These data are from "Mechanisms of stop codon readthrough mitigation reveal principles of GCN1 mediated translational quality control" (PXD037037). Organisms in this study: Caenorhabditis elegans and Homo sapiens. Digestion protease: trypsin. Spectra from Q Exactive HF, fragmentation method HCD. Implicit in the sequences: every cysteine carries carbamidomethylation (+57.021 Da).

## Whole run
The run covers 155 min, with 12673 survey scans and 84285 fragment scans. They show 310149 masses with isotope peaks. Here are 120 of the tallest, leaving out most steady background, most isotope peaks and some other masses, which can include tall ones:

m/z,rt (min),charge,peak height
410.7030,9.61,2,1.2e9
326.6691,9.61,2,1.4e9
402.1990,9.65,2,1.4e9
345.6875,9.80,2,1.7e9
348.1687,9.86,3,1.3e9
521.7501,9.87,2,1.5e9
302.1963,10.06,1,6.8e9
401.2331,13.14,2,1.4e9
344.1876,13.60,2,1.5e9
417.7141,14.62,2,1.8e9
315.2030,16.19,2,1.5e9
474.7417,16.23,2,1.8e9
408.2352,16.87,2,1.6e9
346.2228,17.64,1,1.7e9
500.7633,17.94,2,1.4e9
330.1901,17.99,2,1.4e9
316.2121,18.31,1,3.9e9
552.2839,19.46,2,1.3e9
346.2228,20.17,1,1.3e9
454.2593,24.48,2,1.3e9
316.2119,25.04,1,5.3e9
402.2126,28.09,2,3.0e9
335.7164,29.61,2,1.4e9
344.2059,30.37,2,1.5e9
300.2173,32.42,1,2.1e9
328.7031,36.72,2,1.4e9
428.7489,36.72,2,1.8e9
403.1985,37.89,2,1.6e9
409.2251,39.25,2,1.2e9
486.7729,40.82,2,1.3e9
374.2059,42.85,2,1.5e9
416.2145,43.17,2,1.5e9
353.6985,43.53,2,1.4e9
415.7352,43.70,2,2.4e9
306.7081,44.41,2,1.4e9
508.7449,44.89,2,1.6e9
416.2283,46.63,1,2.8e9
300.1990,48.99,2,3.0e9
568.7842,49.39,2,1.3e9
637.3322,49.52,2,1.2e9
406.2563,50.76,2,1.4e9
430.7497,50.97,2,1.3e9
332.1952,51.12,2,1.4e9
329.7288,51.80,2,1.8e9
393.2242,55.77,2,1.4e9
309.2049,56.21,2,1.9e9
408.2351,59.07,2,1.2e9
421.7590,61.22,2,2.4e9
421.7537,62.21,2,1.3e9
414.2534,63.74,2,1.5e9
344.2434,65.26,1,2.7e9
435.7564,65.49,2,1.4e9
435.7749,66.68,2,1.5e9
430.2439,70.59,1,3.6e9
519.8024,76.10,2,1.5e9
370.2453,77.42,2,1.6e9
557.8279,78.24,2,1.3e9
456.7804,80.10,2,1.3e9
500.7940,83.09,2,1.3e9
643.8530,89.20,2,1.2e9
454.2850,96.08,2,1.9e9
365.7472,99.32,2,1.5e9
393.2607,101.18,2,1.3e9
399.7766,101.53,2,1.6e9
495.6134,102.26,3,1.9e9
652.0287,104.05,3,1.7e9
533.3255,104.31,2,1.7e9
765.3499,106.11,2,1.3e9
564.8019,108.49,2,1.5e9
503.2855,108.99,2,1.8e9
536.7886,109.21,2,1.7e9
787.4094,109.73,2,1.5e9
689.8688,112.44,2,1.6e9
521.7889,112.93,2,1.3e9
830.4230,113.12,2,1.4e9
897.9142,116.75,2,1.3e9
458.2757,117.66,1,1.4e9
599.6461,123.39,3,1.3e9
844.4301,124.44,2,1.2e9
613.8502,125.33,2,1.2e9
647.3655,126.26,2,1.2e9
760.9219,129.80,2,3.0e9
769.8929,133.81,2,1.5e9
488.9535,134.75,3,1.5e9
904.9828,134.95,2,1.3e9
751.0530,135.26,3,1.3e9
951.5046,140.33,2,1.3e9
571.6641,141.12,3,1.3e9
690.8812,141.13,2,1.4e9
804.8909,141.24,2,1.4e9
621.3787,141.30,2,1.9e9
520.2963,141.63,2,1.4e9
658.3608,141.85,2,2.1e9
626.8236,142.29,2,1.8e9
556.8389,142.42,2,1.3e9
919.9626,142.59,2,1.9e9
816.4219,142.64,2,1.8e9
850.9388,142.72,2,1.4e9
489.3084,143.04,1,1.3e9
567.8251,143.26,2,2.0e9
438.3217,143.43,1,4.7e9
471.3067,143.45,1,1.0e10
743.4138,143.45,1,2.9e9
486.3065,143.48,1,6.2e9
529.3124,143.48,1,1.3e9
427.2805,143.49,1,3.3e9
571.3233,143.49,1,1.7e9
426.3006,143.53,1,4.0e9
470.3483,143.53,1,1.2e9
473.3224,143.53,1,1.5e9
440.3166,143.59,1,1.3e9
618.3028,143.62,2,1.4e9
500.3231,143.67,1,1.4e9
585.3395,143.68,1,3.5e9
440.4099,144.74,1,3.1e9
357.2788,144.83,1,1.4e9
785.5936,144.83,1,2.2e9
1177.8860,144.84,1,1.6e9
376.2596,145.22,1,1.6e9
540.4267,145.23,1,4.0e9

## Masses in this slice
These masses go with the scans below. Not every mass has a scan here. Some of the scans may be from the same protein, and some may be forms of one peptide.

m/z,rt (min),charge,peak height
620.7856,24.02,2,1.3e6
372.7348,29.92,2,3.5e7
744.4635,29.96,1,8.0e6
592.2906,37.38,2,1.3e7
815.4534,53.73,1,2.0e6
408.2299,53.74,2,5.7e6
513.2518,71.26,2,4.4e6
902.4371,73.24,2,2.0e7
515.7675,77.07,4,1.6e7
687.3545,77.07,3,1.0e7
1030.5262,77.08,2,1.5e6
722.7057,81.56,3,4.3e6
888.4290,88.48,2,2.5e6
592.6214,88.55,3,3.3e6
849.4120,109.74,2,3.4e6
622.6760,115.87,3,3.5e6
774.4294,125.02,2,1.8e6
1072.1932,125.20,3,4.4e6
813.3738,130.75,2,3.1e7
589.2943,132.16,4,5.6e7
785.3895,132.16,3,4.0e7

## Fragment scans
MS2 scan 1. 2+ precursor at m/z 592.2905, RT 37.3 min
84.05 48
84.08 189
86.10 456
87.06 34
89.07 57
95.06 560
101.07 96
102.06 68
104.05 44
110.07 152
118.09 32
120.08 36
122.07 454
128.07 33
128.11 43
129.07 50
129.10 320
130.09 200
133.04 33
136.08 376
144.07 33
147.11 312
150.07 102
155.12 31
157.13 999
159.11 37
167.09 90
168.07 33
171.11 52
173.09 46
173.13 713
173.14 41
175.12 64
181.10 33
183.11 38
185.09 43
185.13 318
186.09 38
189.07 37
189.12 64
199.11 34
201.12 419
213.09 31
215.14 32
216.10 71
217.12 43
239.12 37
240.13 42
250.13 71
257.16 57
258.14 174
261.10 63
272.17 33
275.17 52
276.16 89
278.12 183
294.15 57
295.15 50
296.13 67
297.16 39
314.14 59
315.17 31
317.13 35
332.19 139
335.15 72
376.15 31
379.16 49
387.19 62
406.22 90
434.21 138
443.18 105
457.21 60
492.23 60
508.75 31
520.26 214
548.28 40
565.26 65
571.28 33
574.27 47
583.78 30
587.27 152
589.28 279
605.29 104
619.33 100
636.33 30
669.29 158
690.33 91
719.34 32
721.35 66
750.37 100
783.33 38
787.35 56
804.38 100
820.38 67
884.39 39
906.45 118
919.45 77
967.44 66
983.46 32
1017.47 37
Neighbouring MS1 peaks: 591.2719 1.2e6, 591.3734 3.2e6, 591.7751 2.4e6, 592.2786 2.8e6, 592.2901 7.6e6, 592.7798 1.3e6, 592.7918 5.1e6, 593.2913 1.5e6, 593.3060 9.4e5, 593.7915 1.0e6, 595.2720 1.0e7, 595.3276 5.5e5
Interpretation: TVVTNPDYM[Oxidation]K - secure, 99%
Source protein: Phosphatidylinositol transfer protein N-terminal domain-containing protein (CELE_Y54F10AR.1, Q965T2)
Annotated peaks: 147.11 y1 +K | 294.15 y2 +M[Oxidation] | 457.21 y3 +Y | 669.29 y5 +PD | 335.15 y5^2+ | 783.33 y6 +N | 884.39 y7 +T | 983.46 y8 +V | 492.23 y8^2+ | 201.12 b2 +TV | 129.10 y1-H2O | 130.09 y1-NH3 | 605.29 y5-CH4SO | 719.34 y6-CH4SO | 820.38 y7-CH4SO | 919.45 y8-CH4SO | 183.11 b2-H2O | 173.13 a2 | 583.78 p-NH3^2+ | 297.16 int. VTN-H2O | 315.17 int. VTN | 376.15 int. PDY | 84.08 imm(K-NH3) | 87.06 imm(N) | 104.05 imm(M) | 136.08 imm(Y)

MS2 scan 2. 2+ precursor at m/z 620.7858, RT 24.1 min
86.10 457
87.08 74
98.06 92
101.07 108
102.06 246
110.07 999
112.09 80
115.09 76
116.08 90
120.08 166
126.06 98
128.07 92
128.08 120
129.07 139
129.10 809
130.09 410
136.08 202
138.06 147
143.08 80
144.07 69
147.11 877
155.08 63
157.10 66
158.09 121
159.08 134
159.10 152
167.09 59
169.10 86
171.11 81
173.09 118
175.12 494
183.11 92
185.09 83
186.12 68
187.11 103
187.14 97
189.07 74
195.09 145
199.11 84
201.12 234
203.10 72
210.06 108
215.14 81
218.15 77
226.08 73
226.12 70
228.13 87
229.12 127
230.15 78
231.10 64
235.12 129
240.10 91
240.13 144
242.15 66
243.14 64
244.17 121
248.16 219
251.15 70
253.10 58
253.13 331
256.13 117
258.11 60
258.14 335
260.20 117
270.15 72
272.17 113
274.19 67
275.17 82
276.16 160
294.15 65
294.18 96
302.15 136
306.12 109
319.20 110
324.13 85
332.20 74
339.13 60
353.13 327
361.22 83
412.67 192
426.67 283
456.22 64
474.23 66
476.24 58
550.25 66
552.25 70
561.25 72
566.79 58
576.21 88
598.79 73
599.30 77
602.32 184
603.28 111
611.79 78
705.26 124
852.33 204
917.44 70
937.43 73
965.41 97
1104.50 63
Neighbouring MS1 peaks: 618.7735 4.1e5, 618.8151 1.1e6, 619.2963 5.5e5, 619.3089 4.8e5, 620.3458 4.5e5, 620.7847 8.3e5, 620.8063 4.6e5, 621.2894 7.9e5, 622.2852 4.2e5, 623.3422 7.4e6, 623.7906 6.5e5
Interpretation: HGEHDEFLEK - secure, 99%
Source protein: Delta(6)-fatty-acid desaturase fat-3 (fat-3, Q23221)
Annotated peaks: 147.11 y1 +K | 276.16 y2 +E | 917.44 y7 | 552.25 y9^2+ +GE | 195.09 b2 +HG | 324.13 b3 +E | 576.21 b5 +HD | 705.26 b6 +E | 353.13 b6^2+ | 852.33 b7 +F | 426.67 b7^2+ | 965.41 b8 +L | 129.10 y1-H2O | 130.09 y1-NH3 | 258.14 y2-H2O | 306.12 b3-H2O | 167.09 a2 | 86.10 imm(L/I) | 102.06 imm(E) | 110.07 imm(H) | 120.08 imm(F)

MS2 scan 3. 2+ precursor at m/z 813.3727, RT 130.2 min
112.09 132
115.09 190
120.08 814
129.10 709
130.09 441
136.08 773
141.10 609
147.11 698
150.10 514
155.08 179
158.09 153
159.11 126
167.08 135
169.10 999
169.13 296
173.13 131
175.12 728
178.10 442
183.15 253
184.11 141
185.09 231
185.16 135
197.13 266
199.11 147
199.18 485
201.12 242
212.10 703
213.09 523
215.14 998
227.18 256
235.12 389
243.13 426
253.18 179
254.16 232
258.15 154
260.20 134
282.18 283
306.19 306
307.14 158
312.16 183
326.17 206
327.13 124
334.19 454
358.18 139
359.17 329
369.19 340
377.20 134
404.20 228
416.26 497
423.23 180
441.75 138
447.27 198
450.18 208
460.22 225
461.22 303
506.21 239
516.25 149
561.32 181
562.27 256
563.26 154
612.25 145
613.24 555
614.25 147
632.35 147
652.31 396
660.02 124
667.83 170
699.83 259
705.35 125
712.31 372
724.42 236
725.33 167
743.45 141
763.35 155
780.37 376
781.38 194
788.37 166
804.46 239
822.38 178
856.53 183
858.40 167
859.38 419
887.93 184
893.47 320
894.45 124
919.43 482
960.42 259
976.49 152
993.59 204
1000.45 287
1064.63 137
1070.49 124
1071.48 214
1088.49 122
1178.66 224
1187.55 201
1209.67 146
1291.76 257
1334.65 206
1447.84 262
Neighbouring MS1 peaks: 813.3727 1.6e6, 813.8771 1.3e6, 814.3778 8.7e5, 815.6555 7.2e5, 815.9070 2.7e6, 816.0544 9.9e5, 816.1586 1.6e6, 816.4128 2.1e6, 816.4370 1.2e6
Interpretation: no reliable match

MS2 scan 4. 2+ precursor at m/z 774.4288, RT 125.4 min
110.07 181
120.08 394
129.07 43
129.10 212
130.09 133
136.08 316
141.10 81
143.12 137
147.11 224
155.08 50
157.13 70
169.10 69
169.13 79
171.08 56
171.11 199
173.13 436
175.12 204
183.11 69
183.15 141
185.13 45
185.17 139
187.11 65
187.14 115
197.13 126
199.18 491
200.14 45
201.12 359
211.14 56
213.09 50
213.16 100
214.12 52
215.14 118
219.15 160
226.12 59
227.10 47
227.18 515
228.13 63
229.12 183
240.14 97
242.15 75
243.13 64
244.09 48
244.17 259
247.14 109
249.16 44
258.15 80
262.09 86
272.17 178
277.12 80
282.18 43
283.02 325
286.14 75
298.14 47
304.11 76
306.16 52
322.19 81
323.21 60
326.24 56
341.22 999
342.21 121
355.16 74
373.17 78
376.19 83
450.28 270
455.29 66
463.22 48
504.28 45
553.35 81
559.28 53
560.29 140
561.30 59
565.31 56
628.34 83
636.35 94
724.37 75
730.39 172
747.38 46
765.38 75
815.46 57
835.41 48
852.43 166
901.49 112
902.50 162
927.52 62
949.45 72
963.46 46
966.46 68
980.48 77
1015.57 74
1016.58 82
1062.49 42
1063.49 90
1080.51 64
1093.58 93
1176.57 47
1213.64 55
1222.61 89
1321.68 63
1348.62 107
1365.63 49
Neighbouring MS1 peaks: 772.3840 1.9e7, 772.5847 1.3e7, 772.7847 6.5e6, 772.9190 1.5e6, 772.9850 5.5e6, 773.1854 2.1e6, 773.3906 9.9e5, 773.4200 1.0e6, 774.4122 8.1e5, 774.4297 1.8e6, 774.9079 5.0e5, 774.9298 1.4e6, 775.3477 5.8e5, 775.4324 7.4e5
Interpretation: LLVELQQYGYPPK - secure, 99%
Source protein: Putative peroxisomal biogenesis factor 19 (prx-19, P34453)
Annotated peaks: 147.11 y1 +K | 244.17 y2 +P | 341.22 y3 +P | 504.28 y4 +Y | 561.30 y5 +G | 724.37 y6 +Y | 852.43 y7 +Q | 980.48 y8 +Q | 1093.58 y9 +L | 1222.61 y10 +E | 1321.68 y11 +V | 227.18 b2 +LL | 326.24 b3 +V | 455.29 b4 +E | 129.10 y1-H2O | 130.09 y1-NH3 | 323.21 y3-H2O | 835.41 y7-NH3 | 963.46 y8-NH3 | 199.18 a2 | 136.08 imm(Y)

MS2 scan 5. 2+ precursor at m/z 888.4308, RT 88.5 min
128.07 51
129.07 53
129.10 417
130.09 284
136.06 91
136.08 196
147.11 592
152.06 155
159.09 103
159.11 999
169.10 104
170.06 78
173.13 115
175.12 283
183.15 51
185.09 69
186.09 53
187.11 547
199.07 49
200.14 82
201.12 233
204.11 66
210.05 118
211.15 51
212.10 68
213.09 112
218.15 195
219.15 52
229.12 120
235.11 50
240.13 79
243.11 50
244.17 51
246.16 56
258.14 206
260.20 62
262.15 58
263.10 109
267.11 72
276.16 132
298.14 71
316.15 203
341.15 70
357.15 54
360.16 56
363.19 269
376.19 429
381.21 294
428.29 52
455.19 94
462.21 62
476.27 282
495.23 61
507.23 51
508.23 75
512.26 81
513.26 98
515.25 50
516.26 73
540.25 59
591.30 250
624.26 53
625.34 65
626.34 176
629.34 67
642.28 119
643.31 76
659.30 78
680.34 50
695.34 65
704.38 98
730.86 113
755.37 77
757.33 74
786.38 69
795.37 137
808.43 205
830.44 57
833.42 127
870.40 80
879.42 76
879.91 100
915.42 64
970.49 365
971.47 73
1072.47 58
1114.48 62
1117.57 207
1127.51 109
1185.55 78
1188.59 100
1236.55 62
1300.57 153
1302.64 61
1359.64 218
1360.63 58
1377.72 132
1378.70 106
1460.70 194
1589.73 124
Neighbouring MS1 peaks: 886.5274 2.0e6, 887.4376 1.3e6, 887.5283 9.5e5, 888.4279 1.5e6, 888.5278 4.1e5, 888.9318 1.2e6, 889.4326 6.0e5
Interpretation: SVETGNAFHEIDLSEK - secure, 99%
Source protein: UPF0587 protein F46B6.12 (F46B6.12, Q9BI88)
Annotated peaks: 147.11 y1 +K | 276.16 y2 +E | 363.19 y3 +S | 476.27 y4 +L | 591.30 y5 +D | 704.38 y6 +I | 833.42 y7 +E | 970.49 y8 +H | 1117.57 y9 +F | 1188.59 y10 +A | 1302.64 y11 +N | 1359.64 y12 +G | 680.34 y12^2+ | 1460.70 y13 +T | 730.86 y13^2+ | 1589.73 y14 +E | 795.37 y14^2+ | 187.11 b2 +SV | 316.15 b3 +E | 659.30 b7 | 1072.47 b10 +FHE | 1185.55 b11 +I | 1300.57 b12 +D | 129.10 y1-H2O | 130.09 y1-NH3 | 258.14 y2-H2O | 643.31 y11-NH3^2+ | 786.38 y14-H2O^2+ | 169.10 b2-H2O | 298.14 b3-H2O | 642.28 b7-NH3 | 159.11 a2 | 879.42 p-H2O^2+ | 879.91 p-NH3^2+ | 173.13 int. LS-CO | 186.09 int. NA | 201.12 int. LS | 229.12 int. VE | 243.11 int. GNA | 267.11 int. HE

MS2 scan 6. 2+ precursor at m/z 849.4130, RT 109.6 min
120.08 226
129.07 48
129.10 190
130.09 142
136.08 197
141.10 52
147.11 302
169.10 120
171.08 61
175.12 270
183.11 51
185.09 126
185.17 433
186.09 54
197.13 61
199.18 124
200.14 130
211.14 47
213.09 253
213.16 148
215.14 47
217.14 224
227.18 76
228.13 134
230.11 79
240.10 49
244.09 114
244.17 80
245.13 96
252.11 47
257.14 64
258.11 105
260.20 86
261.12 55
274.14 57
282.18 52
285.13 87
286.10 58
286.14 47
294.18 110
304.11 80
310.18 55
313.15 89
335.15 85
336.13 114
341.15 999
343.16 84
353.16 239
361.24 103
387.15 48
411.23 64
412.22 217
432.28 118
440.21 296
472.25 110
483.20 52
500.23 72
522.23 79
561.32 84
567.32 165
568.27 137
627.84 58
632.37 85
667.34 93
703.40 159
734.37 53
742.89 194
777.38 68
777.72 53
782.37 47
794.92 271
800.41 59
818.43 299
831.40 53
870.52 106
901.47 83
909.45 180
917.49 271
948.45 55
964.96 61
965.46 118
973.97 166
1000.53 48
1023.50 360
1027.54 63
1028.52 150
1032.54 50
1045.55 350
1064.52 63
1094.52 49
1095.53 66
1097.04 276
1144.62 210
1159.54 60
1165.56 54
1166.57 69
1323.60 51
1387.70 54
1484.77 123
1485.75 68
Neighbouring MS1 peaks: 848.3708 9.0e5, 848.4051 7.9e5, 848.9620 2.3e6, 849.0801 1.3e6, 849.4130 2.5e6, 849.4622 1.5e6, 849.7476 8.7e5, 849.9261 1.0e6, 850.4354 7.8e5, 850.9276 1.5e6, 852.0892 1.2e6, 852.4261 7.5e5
Interpretation: MLEQMVTLQEEAM[Oxidation]K picked at isotope +1 - uncertain, 45%
Source protein: Putative peroxisomal biogenesis factor 19 (prx-19, P34453), if the peptide is right
Annotated peaks: 147.11 y1 +K | 965.46 y8 | 1064.52 y9 +V | 245.13 b2 +ML | 129.10 y1-H2O | 130.09 y1-NH3 | 800.41 y7-CH4SO | 901.47 y8-CH4SO | 1000.53 y9-CH4SO | 217.14 a2

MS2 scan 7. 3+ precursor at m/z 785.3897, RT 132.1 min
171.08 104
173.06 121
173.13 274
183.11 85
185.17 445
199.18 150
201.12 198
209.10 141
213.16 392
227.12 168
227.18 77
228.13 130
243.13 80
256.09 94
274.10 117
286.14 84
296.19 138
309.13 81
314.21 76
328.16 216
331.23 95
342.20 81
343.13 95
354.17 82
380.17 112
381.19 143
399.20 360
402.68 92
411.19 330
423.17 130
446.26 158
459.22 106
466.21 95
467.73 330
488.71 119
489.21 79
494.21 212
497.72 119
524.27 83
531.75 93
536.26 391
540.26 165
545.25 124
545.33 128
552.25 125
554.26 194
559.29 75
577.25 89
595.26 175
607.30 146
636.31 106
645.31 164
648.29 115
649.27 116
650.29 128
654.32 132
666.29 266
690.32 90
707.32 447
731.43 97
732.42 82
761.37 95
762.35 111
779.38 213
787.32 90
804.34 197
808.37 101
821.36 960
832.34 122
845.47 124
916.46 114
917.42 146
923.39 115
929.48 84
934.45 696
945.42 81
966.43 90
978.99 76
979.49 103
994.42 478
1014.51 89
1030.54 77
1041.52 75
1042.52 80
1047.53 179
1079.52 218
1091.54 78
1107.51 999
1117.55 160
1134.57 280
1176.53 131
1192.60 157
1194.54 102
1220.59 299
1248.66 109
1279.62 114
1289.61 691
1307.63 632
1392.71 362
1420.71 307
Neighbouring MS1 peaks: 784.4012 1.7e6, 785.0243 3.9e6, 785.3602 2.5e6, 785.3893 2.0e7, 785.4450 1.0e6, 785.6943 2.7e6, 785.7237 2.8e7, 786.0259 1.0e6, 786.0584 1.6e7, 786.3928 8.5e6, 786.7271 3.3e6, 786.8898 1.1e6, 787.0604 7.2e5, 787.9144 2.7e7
Interpretation: GDTSGAYRDALLSIINGNHATAH - secure, 99%
Source protein: Annexin (nex-1, G5EEA8)
Annotated peaks: 227.12 y2 +AH | 328.16 y3 +T | 399.20 y4 +A | 536.26 y5 +H | 650.29 y6 +N | 707.32 y7 +G | 354.17 y7^2+ | 821.36 y8 +N | 411.19 y8^2+ | 934.45 y9 +I | 467.73 y9^2+ | 1047.53 y10 +I | 524.27 y10^2+ | 1134.57 y11 +S | 173.06 b2 +GD | 274.10 b3 +T | 808.37 b8 | 923.39 b9 +D | 994.42 b10 +A | 497.72 b10^2+ | 1107.51 b11 +L | 554.26 b11^2+ | 1220.59 b12 +L | 1307.63 b13 +S | 654.32 b13^2+ | 1420.71 b14 +I | 209.10 y2-H2O | 381.19 y4-H2O | 804.34 y8-NH3 | 402.68 y8-NH3^2+ | 917.42 y9-NH3 | 459.22 y9-NH3^2+ | 1117.55 y11-NH3 | 256.09 b3-H2O | 343.13 b4-H2O | 488.71 b10-H2O^2+ | 489.21 b10-NH3^2+ | 545.25 b11-H2O^2+ | 1289.61 b13-H2O | 645.31 b13-H2O^2+ | 966.43 a10 | 1079.52 a11 | 1192.60 a12 | 1279.62 a13 | 1392.71 a14 | 779.38 p-H2O^3+ | 173.13 int. LS-CO | 183.11 int. LS-H2O | 199.18 int. LL-CO | 201.12 int. LS | 227.18 int. LL | 228.13 int. IN | 296.19 int. LLS-H2O | 309.13 int. GNH | 314.21 int. LLS | 380.17 int. GNHA | 423.17 int. NGNH

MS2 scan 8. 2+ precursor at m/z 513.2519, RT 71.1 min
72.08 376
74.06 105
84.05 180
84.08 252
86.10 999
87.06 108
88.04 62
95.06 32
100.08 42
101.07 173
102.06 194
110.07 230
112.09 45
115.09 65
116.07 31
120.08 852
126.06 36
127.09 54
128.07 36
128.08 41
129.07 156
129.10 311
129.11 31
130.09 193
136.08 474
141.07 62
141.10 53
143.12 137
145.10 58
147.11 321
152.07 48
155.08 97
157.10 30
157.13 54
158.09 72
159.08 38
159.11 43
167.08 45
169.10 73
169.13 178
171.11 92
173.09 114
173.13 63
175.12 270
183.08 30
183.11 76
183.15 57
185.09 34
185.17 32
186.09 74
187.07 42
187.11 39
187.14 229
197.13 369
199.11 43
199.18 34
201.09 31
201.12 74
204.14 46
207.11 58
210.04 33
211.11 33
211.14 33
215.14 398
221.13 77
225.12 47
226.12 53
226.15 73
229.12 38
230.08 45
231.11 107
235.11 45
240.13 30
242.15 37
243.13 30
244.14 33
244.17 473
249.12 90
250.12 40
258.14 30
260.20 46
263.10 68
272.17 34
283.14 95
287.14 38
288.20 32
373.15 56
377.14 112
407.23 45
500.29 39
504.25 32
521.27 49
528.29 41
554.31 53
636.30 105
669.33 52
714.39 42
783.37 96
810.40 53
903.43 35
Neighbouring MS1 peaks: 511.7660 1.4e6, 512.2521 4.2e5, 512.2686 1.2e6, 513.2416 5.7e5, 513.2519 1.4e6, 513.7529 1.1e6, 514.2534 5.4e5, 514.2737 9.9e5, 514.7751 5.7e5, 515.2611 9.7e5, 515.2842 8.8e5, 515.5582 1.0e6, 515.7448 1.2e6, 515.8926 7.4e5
Interpretation: EIFDNYPK - secure, 99%
Source protein: Putative peroxisomal biogenesis factor 19 (prx-19, P34453)
Annotated peaks: 147.11 y1 +K | 244.17 y2 +P | 407.23 y3 +Y | 521.27 y4 +N | 636.30 y5 +D | 783.37 y6 +F | 243.13 b2 +EI | 129.10 y1-H2O | 130.09 y1-NH3 | 226.15 y2-H2O | 225.12 b2-H2O | 102.06 a1 | 215.14 a2 | 504.25 p-H2O^2+ | 377.14 int. FDN | 84.05 imm(E-H2O) | 84.08 imm(K-NH3) | 86.10 imm(L/I) | 87.06 imm(N) | 88.04 imm(D) | 120.08 imm(F) | 136.08 imm(Y)

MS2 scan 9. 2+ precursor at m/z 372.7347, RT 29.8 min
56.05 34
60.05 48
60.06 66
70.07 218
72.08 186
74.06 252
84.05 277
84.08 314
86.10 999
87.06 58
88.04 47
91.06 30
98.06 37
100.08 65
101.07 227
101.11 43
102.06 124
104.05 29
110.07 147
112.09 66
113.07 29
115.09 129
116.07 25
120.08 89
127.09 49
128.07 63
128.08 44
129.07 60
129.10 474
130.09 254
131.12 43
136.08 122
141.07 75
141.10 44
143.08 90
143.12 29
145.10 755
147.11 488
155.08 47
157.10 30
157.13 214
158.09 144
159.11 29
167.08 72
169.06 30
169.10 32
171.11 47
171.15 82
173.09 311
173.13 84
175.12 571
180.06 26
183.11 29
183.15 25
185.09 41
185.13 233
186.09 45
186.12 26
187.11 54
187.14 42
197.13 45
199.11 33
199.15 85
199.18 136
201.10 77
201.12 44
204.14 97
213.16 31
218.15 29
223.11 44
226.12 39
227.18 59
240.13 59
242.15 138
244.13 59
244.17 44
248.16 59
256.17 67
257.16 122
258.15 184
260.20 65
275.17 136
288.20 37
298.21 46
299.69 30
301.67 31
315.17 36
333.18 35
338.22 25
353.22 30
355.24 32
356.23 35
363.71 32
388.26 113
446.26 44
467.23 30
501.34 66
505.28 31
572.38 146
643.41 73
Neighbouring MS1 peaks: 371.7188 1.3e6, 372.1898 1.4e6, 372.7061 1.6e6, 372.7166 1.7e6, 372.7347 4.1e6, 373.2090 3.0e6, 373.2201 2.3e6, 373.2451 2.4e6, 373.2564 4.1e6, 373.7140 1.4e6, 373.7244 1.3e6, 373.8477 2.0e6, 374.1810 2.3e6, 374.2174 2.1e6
Interpretation: TAALLQK - secure, 99%
Source protein: UPF0642 protein YBL028C (C49H3.3, Q9GYQ6)
Annotated peaks: 147.11 y1 +K | 275.17 y2 +Q | 388.26 y3 +L | 501.34 y4 +L | 572.38 y5 +A | 643.41 y6 +A | 173.09 b2 +TA | 244.13 b3 +A | 129.10 y1-H2O | 130.09 y1-NH3 | 257.16 y2-H2O | 258.15 y2-NH3 | 155.08 b2-H2O | 226.12 b3-H2O | 74.06 a1 | 145.10 a2 | 256.17 int. AAL | 298.21 int. ALL | 355.24 int. LLQ | 84.05 imm(Q-NH3) | 84.08 imm(K-NH3) | 86.10 imm(L/I) | 101.07 imm(Q) | 101.11 imm(K)

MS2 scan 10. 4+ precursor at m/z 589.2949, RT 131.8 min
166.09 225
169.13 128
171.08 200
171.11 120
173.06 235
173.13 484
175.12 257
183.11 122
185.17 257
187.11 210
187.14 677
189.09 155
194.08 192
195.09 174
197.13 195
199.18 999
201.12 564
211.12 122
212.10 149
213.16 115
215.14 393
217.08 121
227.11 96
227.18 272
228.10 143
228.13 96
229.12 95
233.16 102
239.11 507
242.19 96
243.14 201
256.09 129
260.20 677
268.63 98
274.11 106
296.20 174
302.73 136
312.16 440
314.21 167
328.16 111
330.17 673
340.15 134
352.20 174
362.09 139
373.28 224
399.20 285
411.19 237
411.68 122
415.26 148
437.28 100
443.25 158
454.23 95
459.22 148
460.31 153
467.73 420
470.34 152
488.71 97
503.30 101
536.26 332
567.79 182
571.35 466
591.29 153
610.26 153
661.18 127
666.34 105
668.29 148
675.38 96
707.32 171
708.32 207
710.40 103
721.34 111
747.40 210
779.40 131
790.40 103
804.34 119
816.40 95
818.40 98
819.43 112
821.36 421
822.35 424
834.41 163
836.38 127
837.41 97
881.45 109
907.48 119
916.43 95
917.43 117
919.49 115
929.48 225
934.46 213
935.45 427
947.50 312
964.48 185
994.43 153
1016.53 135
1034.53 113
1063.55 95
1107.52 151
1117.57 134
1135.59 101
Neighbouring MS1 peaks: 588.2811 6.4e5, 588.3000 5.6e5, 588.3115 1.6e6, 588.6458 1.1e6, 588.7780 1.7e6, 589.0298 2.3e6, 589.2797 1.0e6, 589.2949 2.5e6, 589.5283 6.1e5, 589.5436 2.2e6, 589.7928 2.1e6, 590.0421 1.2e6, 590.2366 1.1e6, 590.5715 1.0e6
Same neutral mass as scan 7, in a different charge state and at about the same time. The peaks in common include that scan's y3, y4, y5, y7, y8, y8^2+, y9 and y9^2+.
Interpretation: GDTSGAYRDALLSIINGNHATAH - secure, 99%
Source protein: Annexin (nex-1, G5EEA8)
Annotated peaks: 328.16 y3 +TAH | 399.20 y4 +A | 536.26 y5 +H | 268.63 y5^2+ | 707.32 y7 +GN | 821.36 y8 +N | 411.19 y8^2+ | 934.46 y9 +I | 467.73 y9^2+ | 312.16 y9^3+ | 567.79 y11^2+ +SI | 173.06 b2 +GD | 274.11 b3 +T | 994.43 b10 | 1107.52 b11 +L | 804.34 y8-NH3 | 916.43 y9-H2O | 917.43 y9-NH3 | 459.22 y9-NH3^2+ | 256.09 b3-H2O | 488.71 b10-H2O^2+ | 296.20 int. LLS-H2O | 314.21 int. LLS

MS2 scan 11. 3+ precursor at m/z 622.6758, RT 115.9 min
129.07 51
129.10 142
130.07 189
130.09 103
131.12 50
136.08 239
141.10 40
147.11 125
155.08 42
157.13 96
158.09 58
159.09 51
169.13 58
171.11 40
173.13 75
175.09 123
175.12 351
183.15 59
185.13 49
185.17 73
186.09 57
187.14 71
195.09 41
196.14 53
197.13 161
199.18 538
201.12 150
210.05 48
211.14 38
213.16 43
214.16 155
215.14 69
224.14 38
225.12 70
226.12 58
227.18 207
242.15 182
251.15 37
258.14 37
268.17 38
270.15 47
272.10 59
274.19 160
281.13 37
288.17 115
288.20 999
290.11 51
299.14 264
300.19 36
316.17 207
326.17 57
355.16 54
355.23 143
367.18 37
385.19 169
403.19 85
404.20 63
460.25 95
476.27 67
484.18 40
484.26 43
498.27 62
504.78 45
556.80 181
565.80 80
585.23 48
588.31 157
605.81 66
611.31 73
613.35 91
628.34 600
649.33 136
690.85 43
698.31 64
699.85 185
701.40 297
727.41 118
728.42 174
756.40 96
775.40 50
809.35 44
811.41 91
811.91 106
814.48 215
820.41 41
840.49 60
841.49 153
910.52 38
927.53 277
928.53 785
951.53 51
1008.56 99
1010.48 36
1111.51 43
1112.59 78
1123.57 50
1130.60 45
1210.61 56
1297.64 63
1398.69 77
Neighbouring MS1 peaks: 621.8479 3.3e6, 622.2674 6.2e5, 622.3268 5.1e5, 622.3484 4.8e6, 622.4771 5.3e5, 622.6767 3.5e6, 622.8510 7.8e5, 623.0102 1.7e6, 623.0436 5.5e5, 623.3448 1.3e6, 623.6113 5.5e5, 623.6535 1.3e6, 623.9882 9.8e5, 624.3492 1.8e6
Interpretation: LLQLTSSDGHLLQGDIR - secure, 99%
Source protein: Skp1-related protein (skr-17, G5EGN7)
Annotated peaks: 175.12 y1 +R | 288.20 y2 +I | 460.25 y4 +GD | 588.31 y5 +Q | 701.40 y6 +L | 814.48 y7 +L | 951.53 y8 +H | 476.27 y8^2+ | 1008.56 y9 +G | 504.78 y9^2+ | 1123.57 y10 +D | 1210.61 y11 +S | 605.81 y11^2+ | 1297.64 y12 +S | 649.33 y12^2+ | 1398.69 y13 +T | 699.85 y13^2+ | 756.40 y14^2+ +L | 227.18 b2 +LL | 355.23 b3 +Q | 158.09 y1-NH3 | 690.85 y13-H2O^2+ | 811.91 y15-NH3^2+ | 199.18 a2

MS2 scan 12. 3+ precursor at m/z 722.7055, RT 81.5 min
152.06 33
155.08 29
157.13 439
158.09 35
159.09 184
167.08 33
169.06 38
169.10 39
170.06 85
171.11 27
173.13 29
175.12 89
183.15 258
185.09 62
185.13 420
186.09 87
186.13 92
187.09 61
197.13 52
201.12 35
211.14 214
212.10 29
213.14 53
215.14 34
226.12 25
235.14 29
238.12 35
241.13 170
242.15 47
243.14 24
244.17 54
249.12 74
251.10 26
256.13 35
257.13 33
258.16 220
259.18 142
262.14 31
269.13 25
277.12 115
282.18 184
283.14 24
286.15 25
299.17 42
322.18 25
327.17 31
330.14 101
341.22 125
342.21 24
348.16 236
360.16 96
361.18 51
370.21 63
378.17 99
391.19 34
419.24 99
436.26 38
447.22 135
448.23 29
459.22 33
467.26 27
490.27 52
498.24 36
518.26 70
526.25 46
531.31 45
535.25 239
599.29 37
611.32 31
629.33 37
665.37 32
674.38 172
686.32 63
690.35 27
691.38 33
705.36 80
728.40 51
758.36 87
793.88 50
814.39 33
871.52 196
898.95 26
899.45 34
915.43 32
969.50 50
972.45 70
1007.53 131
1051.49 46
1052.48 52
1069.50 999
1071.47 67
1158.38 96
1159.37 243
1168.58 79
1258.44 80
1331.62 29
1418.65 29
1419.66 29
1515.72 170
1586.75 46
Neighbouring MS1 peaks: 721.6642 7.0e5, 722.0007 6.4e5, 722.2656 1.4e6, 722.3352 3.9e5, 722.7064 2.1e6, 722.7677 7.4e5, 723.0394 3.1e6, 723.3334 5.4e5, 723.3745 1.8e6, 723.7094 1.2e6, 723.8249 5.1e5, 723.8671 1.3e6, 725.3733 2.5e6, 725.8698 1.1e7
Interpretation: AIGQPIAPSYVPGTQSTHGER - secure, 99%
Source protein: UDP-glucuronosyltransferase (ugt-22, Q9U3Q6)
Annotated peaks: 175.12 y1 +R | 361.18 y3 +GE | 498.24 y4 +H | 599.29 y5 +T | 686.32 y6 +S | 814.39 y7 +Q | 915.43 y8 +T | 972.45 y9 +G | 1069.50 y10 +P | 535.25 y10^2+ | 1168.58 y11 +V | 1331.62 y12 +Y | 1418.65 y13 +S | 1515.72 y14 +P | 758.36 y14^2+ | 1586.75 y15 +A | 793.88 y15^2+ | 898.95 y17^2+ +PI | 185.13 b2 +AI | 242.15 b3 +G | 370.21 b4 +Q | 467.26 b5 +P | 158.09 y1-NH3 | 286.15 y2-H2O | 1051.49 y10-H2O | 1052.48 y10-NH3 | 526.25 y10-H2O^2+ | 157.13 a2 | 342.21 a4 | 238.12 int. APS-H2O | 256.13 int. APS | 282.18 int. PIA | 283.14 int. GQP | 299.17 int. IGQ | 330.14 int. PSY-H2O | 348.16 int. PSY | 447.22 int. PSYV | 629.33 int. PIAPSY | 899.45 y17^2+ isotope | 1419.66 y13 isotope

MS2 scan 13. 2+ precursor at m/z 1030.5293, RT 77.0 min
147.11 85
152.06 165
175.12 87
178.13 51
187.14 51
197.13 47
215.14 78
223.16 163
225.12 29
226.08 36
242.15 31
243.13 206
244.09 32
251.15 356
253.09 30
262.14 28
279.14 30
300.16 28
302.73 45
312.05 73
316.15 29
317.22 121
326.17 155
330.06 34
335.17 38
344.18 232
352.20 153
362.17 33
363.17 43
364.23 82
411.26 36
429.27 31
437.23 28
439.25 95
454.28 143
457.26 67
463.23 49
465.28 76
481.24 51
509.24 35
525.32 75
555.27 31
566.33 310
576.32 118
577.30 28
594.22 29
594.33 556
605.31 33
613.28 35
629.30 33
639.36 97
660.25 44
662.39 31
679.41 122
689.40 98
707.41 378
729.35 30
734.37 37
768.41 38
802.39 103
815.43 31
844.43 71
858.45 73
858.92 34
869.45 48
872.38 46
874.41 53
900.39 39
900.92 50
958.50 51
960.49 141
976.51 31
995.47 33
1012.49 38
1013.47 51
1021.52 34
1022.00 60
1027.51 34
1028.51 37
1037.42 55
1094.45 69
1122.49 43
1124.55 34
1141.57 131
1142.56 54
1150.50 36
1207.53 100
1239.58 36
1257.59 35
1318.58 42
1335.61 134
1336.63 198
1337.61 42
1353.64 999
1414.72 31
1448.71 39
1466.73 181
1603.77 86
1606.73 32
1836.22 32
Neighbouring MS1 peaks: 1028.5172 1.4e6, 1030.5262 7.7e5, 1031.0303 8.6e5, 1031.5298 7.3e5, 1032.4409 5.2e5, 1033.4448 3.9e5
Interpretation: IETIHLPDNGTTENAHGLK - secure, 99%
Source protein: Phosphatidylinositol transfer protein N-terminal domain-containing protein (CELE_Y54F10AR.1, Q965T2)
Annotated peaks: 147.11 y1 +K | 317.22 y3 +GL | 454.28 y4 +H | 525.32 y5 +A | 639.36 y6 +N | 768.41 y7 +E | 869.45 y8 +T | 1027.51 y10 +GT | 1141.57 y11 +N | 1353.64 y13 +PD | 1466.73 y14 +L | 1603.77 y15 +H | 802.39 y15^2+ | 858.92 y16^2+ +I | 243.13 b2 +IE | 344.18 b3 +T | 457.26 b4 +I | 594.33 b5 +H | 707.41 b6 +L | 900.92 b17^2+ | 1124.55 y11-NH3 | 1335.61 y13-H2O | 1336.63 y13-NH3 | 1448.71 y14-H2O | 225.12 b2-H2O | 326.17 b3-H2O | 439.25 b4-H2O | 576.32 b5-H2O | 689.40 b6-H2O | 215.14 a2 | 429.27 a4 | 566.33 a5 | 679.41 a6 | 1021.52 p-H2O^2+ | 1022.00 p-NH3^2+ | 223.16 int. IH-CO | 226.08 int. EN-H2O | 244.09 int. EN | 251.15 int. IH | 352.20 int. TIH | 364.23 int. IHL | 465.28 int. TIHL | 481.24 int. ETIH | 1028.51 y10 isotope

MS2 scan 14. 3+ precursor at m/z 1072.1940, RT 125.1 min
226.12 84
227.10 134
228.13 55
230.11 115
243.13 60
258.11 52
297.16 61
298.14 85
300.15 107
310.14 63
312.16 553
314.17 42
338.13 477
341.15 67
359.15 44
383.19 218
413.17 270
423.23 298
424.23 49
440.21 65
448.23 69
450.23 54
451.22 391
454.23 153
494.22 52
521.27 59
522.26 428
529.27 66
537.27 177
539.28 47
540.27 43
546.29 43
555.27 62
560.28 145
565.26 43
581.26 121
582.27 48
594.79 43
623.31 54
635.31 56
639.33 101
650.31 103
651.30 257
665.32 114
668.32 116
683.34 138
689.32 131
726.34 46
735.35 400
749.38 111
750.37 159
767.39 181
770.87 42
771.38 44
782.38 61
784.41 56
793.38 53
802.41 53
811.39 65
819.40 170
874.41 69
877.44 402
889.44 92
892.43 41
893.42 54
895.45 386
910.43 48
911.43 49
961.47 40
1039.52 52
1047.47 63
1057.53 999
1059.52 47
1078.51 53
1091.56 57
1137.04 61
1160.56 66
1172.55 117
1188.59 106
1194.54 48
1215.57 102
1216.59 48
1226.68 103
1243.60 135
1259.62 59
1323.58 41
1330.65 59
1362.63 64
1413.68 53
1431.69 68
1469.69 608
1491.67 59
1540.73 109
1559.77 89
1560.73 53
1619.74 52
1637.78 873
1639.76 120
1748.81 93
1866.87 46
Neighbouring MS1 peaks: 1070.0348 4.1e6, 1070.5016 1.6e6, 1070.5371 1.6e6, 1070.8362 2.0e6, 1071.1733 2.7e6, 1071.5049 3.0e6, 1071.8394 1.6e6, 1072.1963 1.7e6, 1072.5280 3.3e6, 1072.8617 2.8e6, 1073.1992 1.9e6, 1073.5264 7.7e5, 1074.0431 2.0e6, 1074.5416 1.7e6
Interpretation: QPELAEVQPVDAATQPAPEADPASIEHFEK - secure, 99%
Source protein: Putative peroxisomal biogenesis factor 19 (prx-19, P34453)
Annotated peaks: 423.23 y3 +FEK | 560.28 y4 +H | 689.32 y5 +E | 802.41 y6 +I | 889.44 y7 +S | 1057.53 y9 +PA | 529.27 y9^2+ | 1172.55 y10 +D | 1243.60 y11 +A | 1469.69 y13 +PE | 735.35 y13^2+ | 1540.73 y14 +A | 770.87 y14^2+ | 1637.78 y15 +P | 819.40 y15^2+ | 1866.87 y17 +TQ | 1160.56 y22^2+ | 226.12 b2 +QP | 539.28 b5 +ELA | 668.32 b6 +E | 767.39 b7 +V | 895.45 b8 +Q | 1091.56 b10 +PV | 1039.52 y9-H2O | 726.34 y13-H2O^2+ | 1619.74 y15-H2O | 1748.81 y16-NH3 | 874.41 y16-H2O^2+ | 1215.57 y23-H2O^2+ | 338.13 b3-NH3 | 450.23 b4-H2O | 451.22 b4-NH3 | 521.27 b5-H2O | 522.26 b5-NH3 | 650.31 b6-H2O | 651.30 b6-NH3 | 749.38 b7-H2O | 750.37 b7-NH3 | 877.44 b8-H2O | 1188.59 b11-H2O | 1259.62 b12-H2O | 1330.65 b13-H2O | 1431.69 b14-H2O | 1559.77 b15-H2O | 1560.73 b15-NH3 | 227.10 int. PE | 228.13 int. VQ | 230.11 int. TQ | 243.13 int. EL | 258.11 int. DAA | 297.16 int. QPA | 298.14 int. APE | 300.15 int. AEV | 312.16 int. PVD | 314.17 int. ELA | 359.15 int. DAAT | 383.19 int. PVDA | 413.17 int. PEAD | 440.21 int. QPVD | 454.23 int. EVQP | 540.27 int. PELAE | 555.27 int. PVDAAT | 581.26 int. PAPEAD | 635.31 int. PASIEH | 771.38 y14^2+ isotope

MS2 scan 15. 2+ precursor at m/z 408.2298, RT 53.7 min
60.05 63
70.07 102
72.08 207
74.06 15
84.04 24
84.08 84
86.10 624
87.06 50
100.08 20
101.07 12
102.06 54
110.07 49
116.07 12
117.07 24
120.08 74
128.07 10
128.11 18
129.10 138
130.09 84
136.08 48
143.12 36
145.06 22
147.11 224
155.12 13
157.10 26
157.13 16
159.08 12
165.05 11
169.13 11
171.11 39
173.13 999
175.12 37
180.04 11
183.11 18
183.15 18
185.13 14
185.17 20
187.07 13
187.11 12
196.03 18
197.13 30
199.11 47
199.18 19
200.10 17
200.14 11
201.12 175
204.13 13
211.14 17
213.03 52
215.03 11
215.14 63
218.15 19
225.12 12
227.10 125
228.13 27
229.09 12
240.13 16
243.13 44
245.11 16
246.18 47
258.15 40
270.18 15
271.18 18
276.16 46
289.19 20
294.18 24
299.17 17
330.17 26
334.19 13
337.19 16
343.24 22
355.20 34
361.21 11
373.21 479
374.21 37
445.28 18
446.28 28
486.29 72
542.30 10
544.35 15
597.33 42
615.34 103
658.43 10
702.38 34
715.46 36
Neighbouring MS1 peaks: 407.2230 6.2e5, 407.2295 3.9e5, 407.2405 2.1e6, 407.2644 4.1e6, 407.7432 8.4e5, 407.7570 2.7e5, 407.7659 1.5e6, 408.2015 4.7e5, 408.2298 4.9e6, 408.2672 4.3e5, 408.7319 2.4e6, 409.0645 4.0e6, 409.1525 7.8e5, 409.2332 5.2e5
Interpretation: SLELPEK - secure, 98%
Source protein: UDP-glucuronosyltransferase (ugt-22, Q9U3Q6)
Annotated peaks: 147.11 y1 +K | 276.16 y2 +E | 373.21 y3 +P | 486.29 y4 +L | 615.34 y5 +E | 201.12 b2 +SL | 330.17 b3 +E | 129.10 y1-H2O | 130.09 y1-NH3 | 258.15 y2-H2O | 355.20 y3-H2O | 597.33 y5-H2O | 183.11 b2-H2O | 60.05 a1 | 173.13 a2 | 183.15 int. LP-CO | 199.11 int. PE-CO | 211.14 int. LP | 215.14 int. LE-CO | 225.12 int. LE-H2O | 227.10 int. PE | 243.13 int. LE | 70.07 imm(P) | 84.04 imm(E-H2O) | 84.08 imm(K-NH3) | 86.10 imm(L/I) | 102.06 imm(E)

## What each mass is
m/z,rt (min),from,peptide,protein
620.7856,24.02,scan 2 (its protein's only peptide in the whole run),HGEHDEFLEK,fat-3 (rests on one peptide)
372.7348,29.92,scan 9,TAALLQK,C49H3.3
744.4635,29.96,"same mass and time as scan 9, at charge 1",TAALLQK,C49H3.3
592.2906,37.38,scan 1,TVVTNPDYM[Oxidation]K,Phosphatidylinositol transfer protein N-terminal domain-containing protein (Q965T2)
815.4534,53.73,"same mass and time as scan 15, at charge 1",SLELPEK,ugt-22
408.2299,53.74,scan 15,SLELPEK,ugt-22
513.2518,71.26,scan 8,EIFDNYPK,prx-19
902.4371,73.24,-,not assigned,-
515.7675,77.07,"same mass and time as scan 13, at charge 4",IETIHLPDNGTTENAHGLK,Phosphatidylinositol transfer protein N-terminal domain-containing protein (Q965T2)
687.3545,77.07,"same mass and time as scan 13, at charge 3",IETIHLPDNGTTENAHGLK,Phosphatidylinositol transfer protein N-terminal domain-containing protein (Q965T2)
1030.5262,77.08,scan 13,IETIHLPDNGTTENAHGLK,Phosphatidylinositol transfer protein N-terminal domain-containing protein (Q965T2)
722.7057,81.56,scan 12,AIGQPIAPSYVPGTQSTHGER,ugt-22
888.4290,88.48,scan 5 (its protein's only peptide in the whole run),SVETGNAFHEIDLSEK,F46B6.12 (rests on one peptide)
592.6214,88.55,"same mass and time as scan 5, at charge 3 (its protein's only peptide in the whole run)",SVETGNAFHEIDLSEK,F46B6.12 (rests on one peptide)
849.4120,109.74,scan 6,MLEQMVTLQEEAM[Oxidation]K picked at isotope +1 (only a guess),"prx-19, if the peptide is right"
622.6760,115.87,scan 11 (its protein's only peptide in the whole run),LLQLTSSDGHLLQGDIR,skr-17 (rests on one peptide)
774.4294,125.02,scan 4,LLVELQQYGYPPK,prx-19
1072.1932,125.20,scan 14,QPELAEVQPVDAATQPAPEADPASIEHFEK,prx-19
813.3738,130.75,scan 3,not assigned,-
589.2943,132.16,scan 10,GDTSGAYRDALLSIINGNHATAH,nex-1
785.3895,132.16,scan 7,GDTSGAYRDALLSIINGNHATAH,nex-1

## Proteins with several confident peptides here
- Scans 1 and 13: 2 peptides of Phosphatidylinositol transfer protein N-terminal domain-containing protein (CELE_Y54F10AR.1, Q965T2). These scans cover residues 101-110 and 117-135 of its 270 residues.
- Scans 4, 8 and 14: 3 peptides of Putative peroxisomal biogenesis factor 19 (prx-19, P34453). These scans cover residues 163-170, 204-233 and 237-249 of its 282 residues. Scan 6 may belong here too.
- Scans 12 and 15: 2 peptides of UDP-glucuronosyltransferase (ugt-22, Q9U3Q6). These scans cover residues 184-204 and 287-293 of its 534 residues.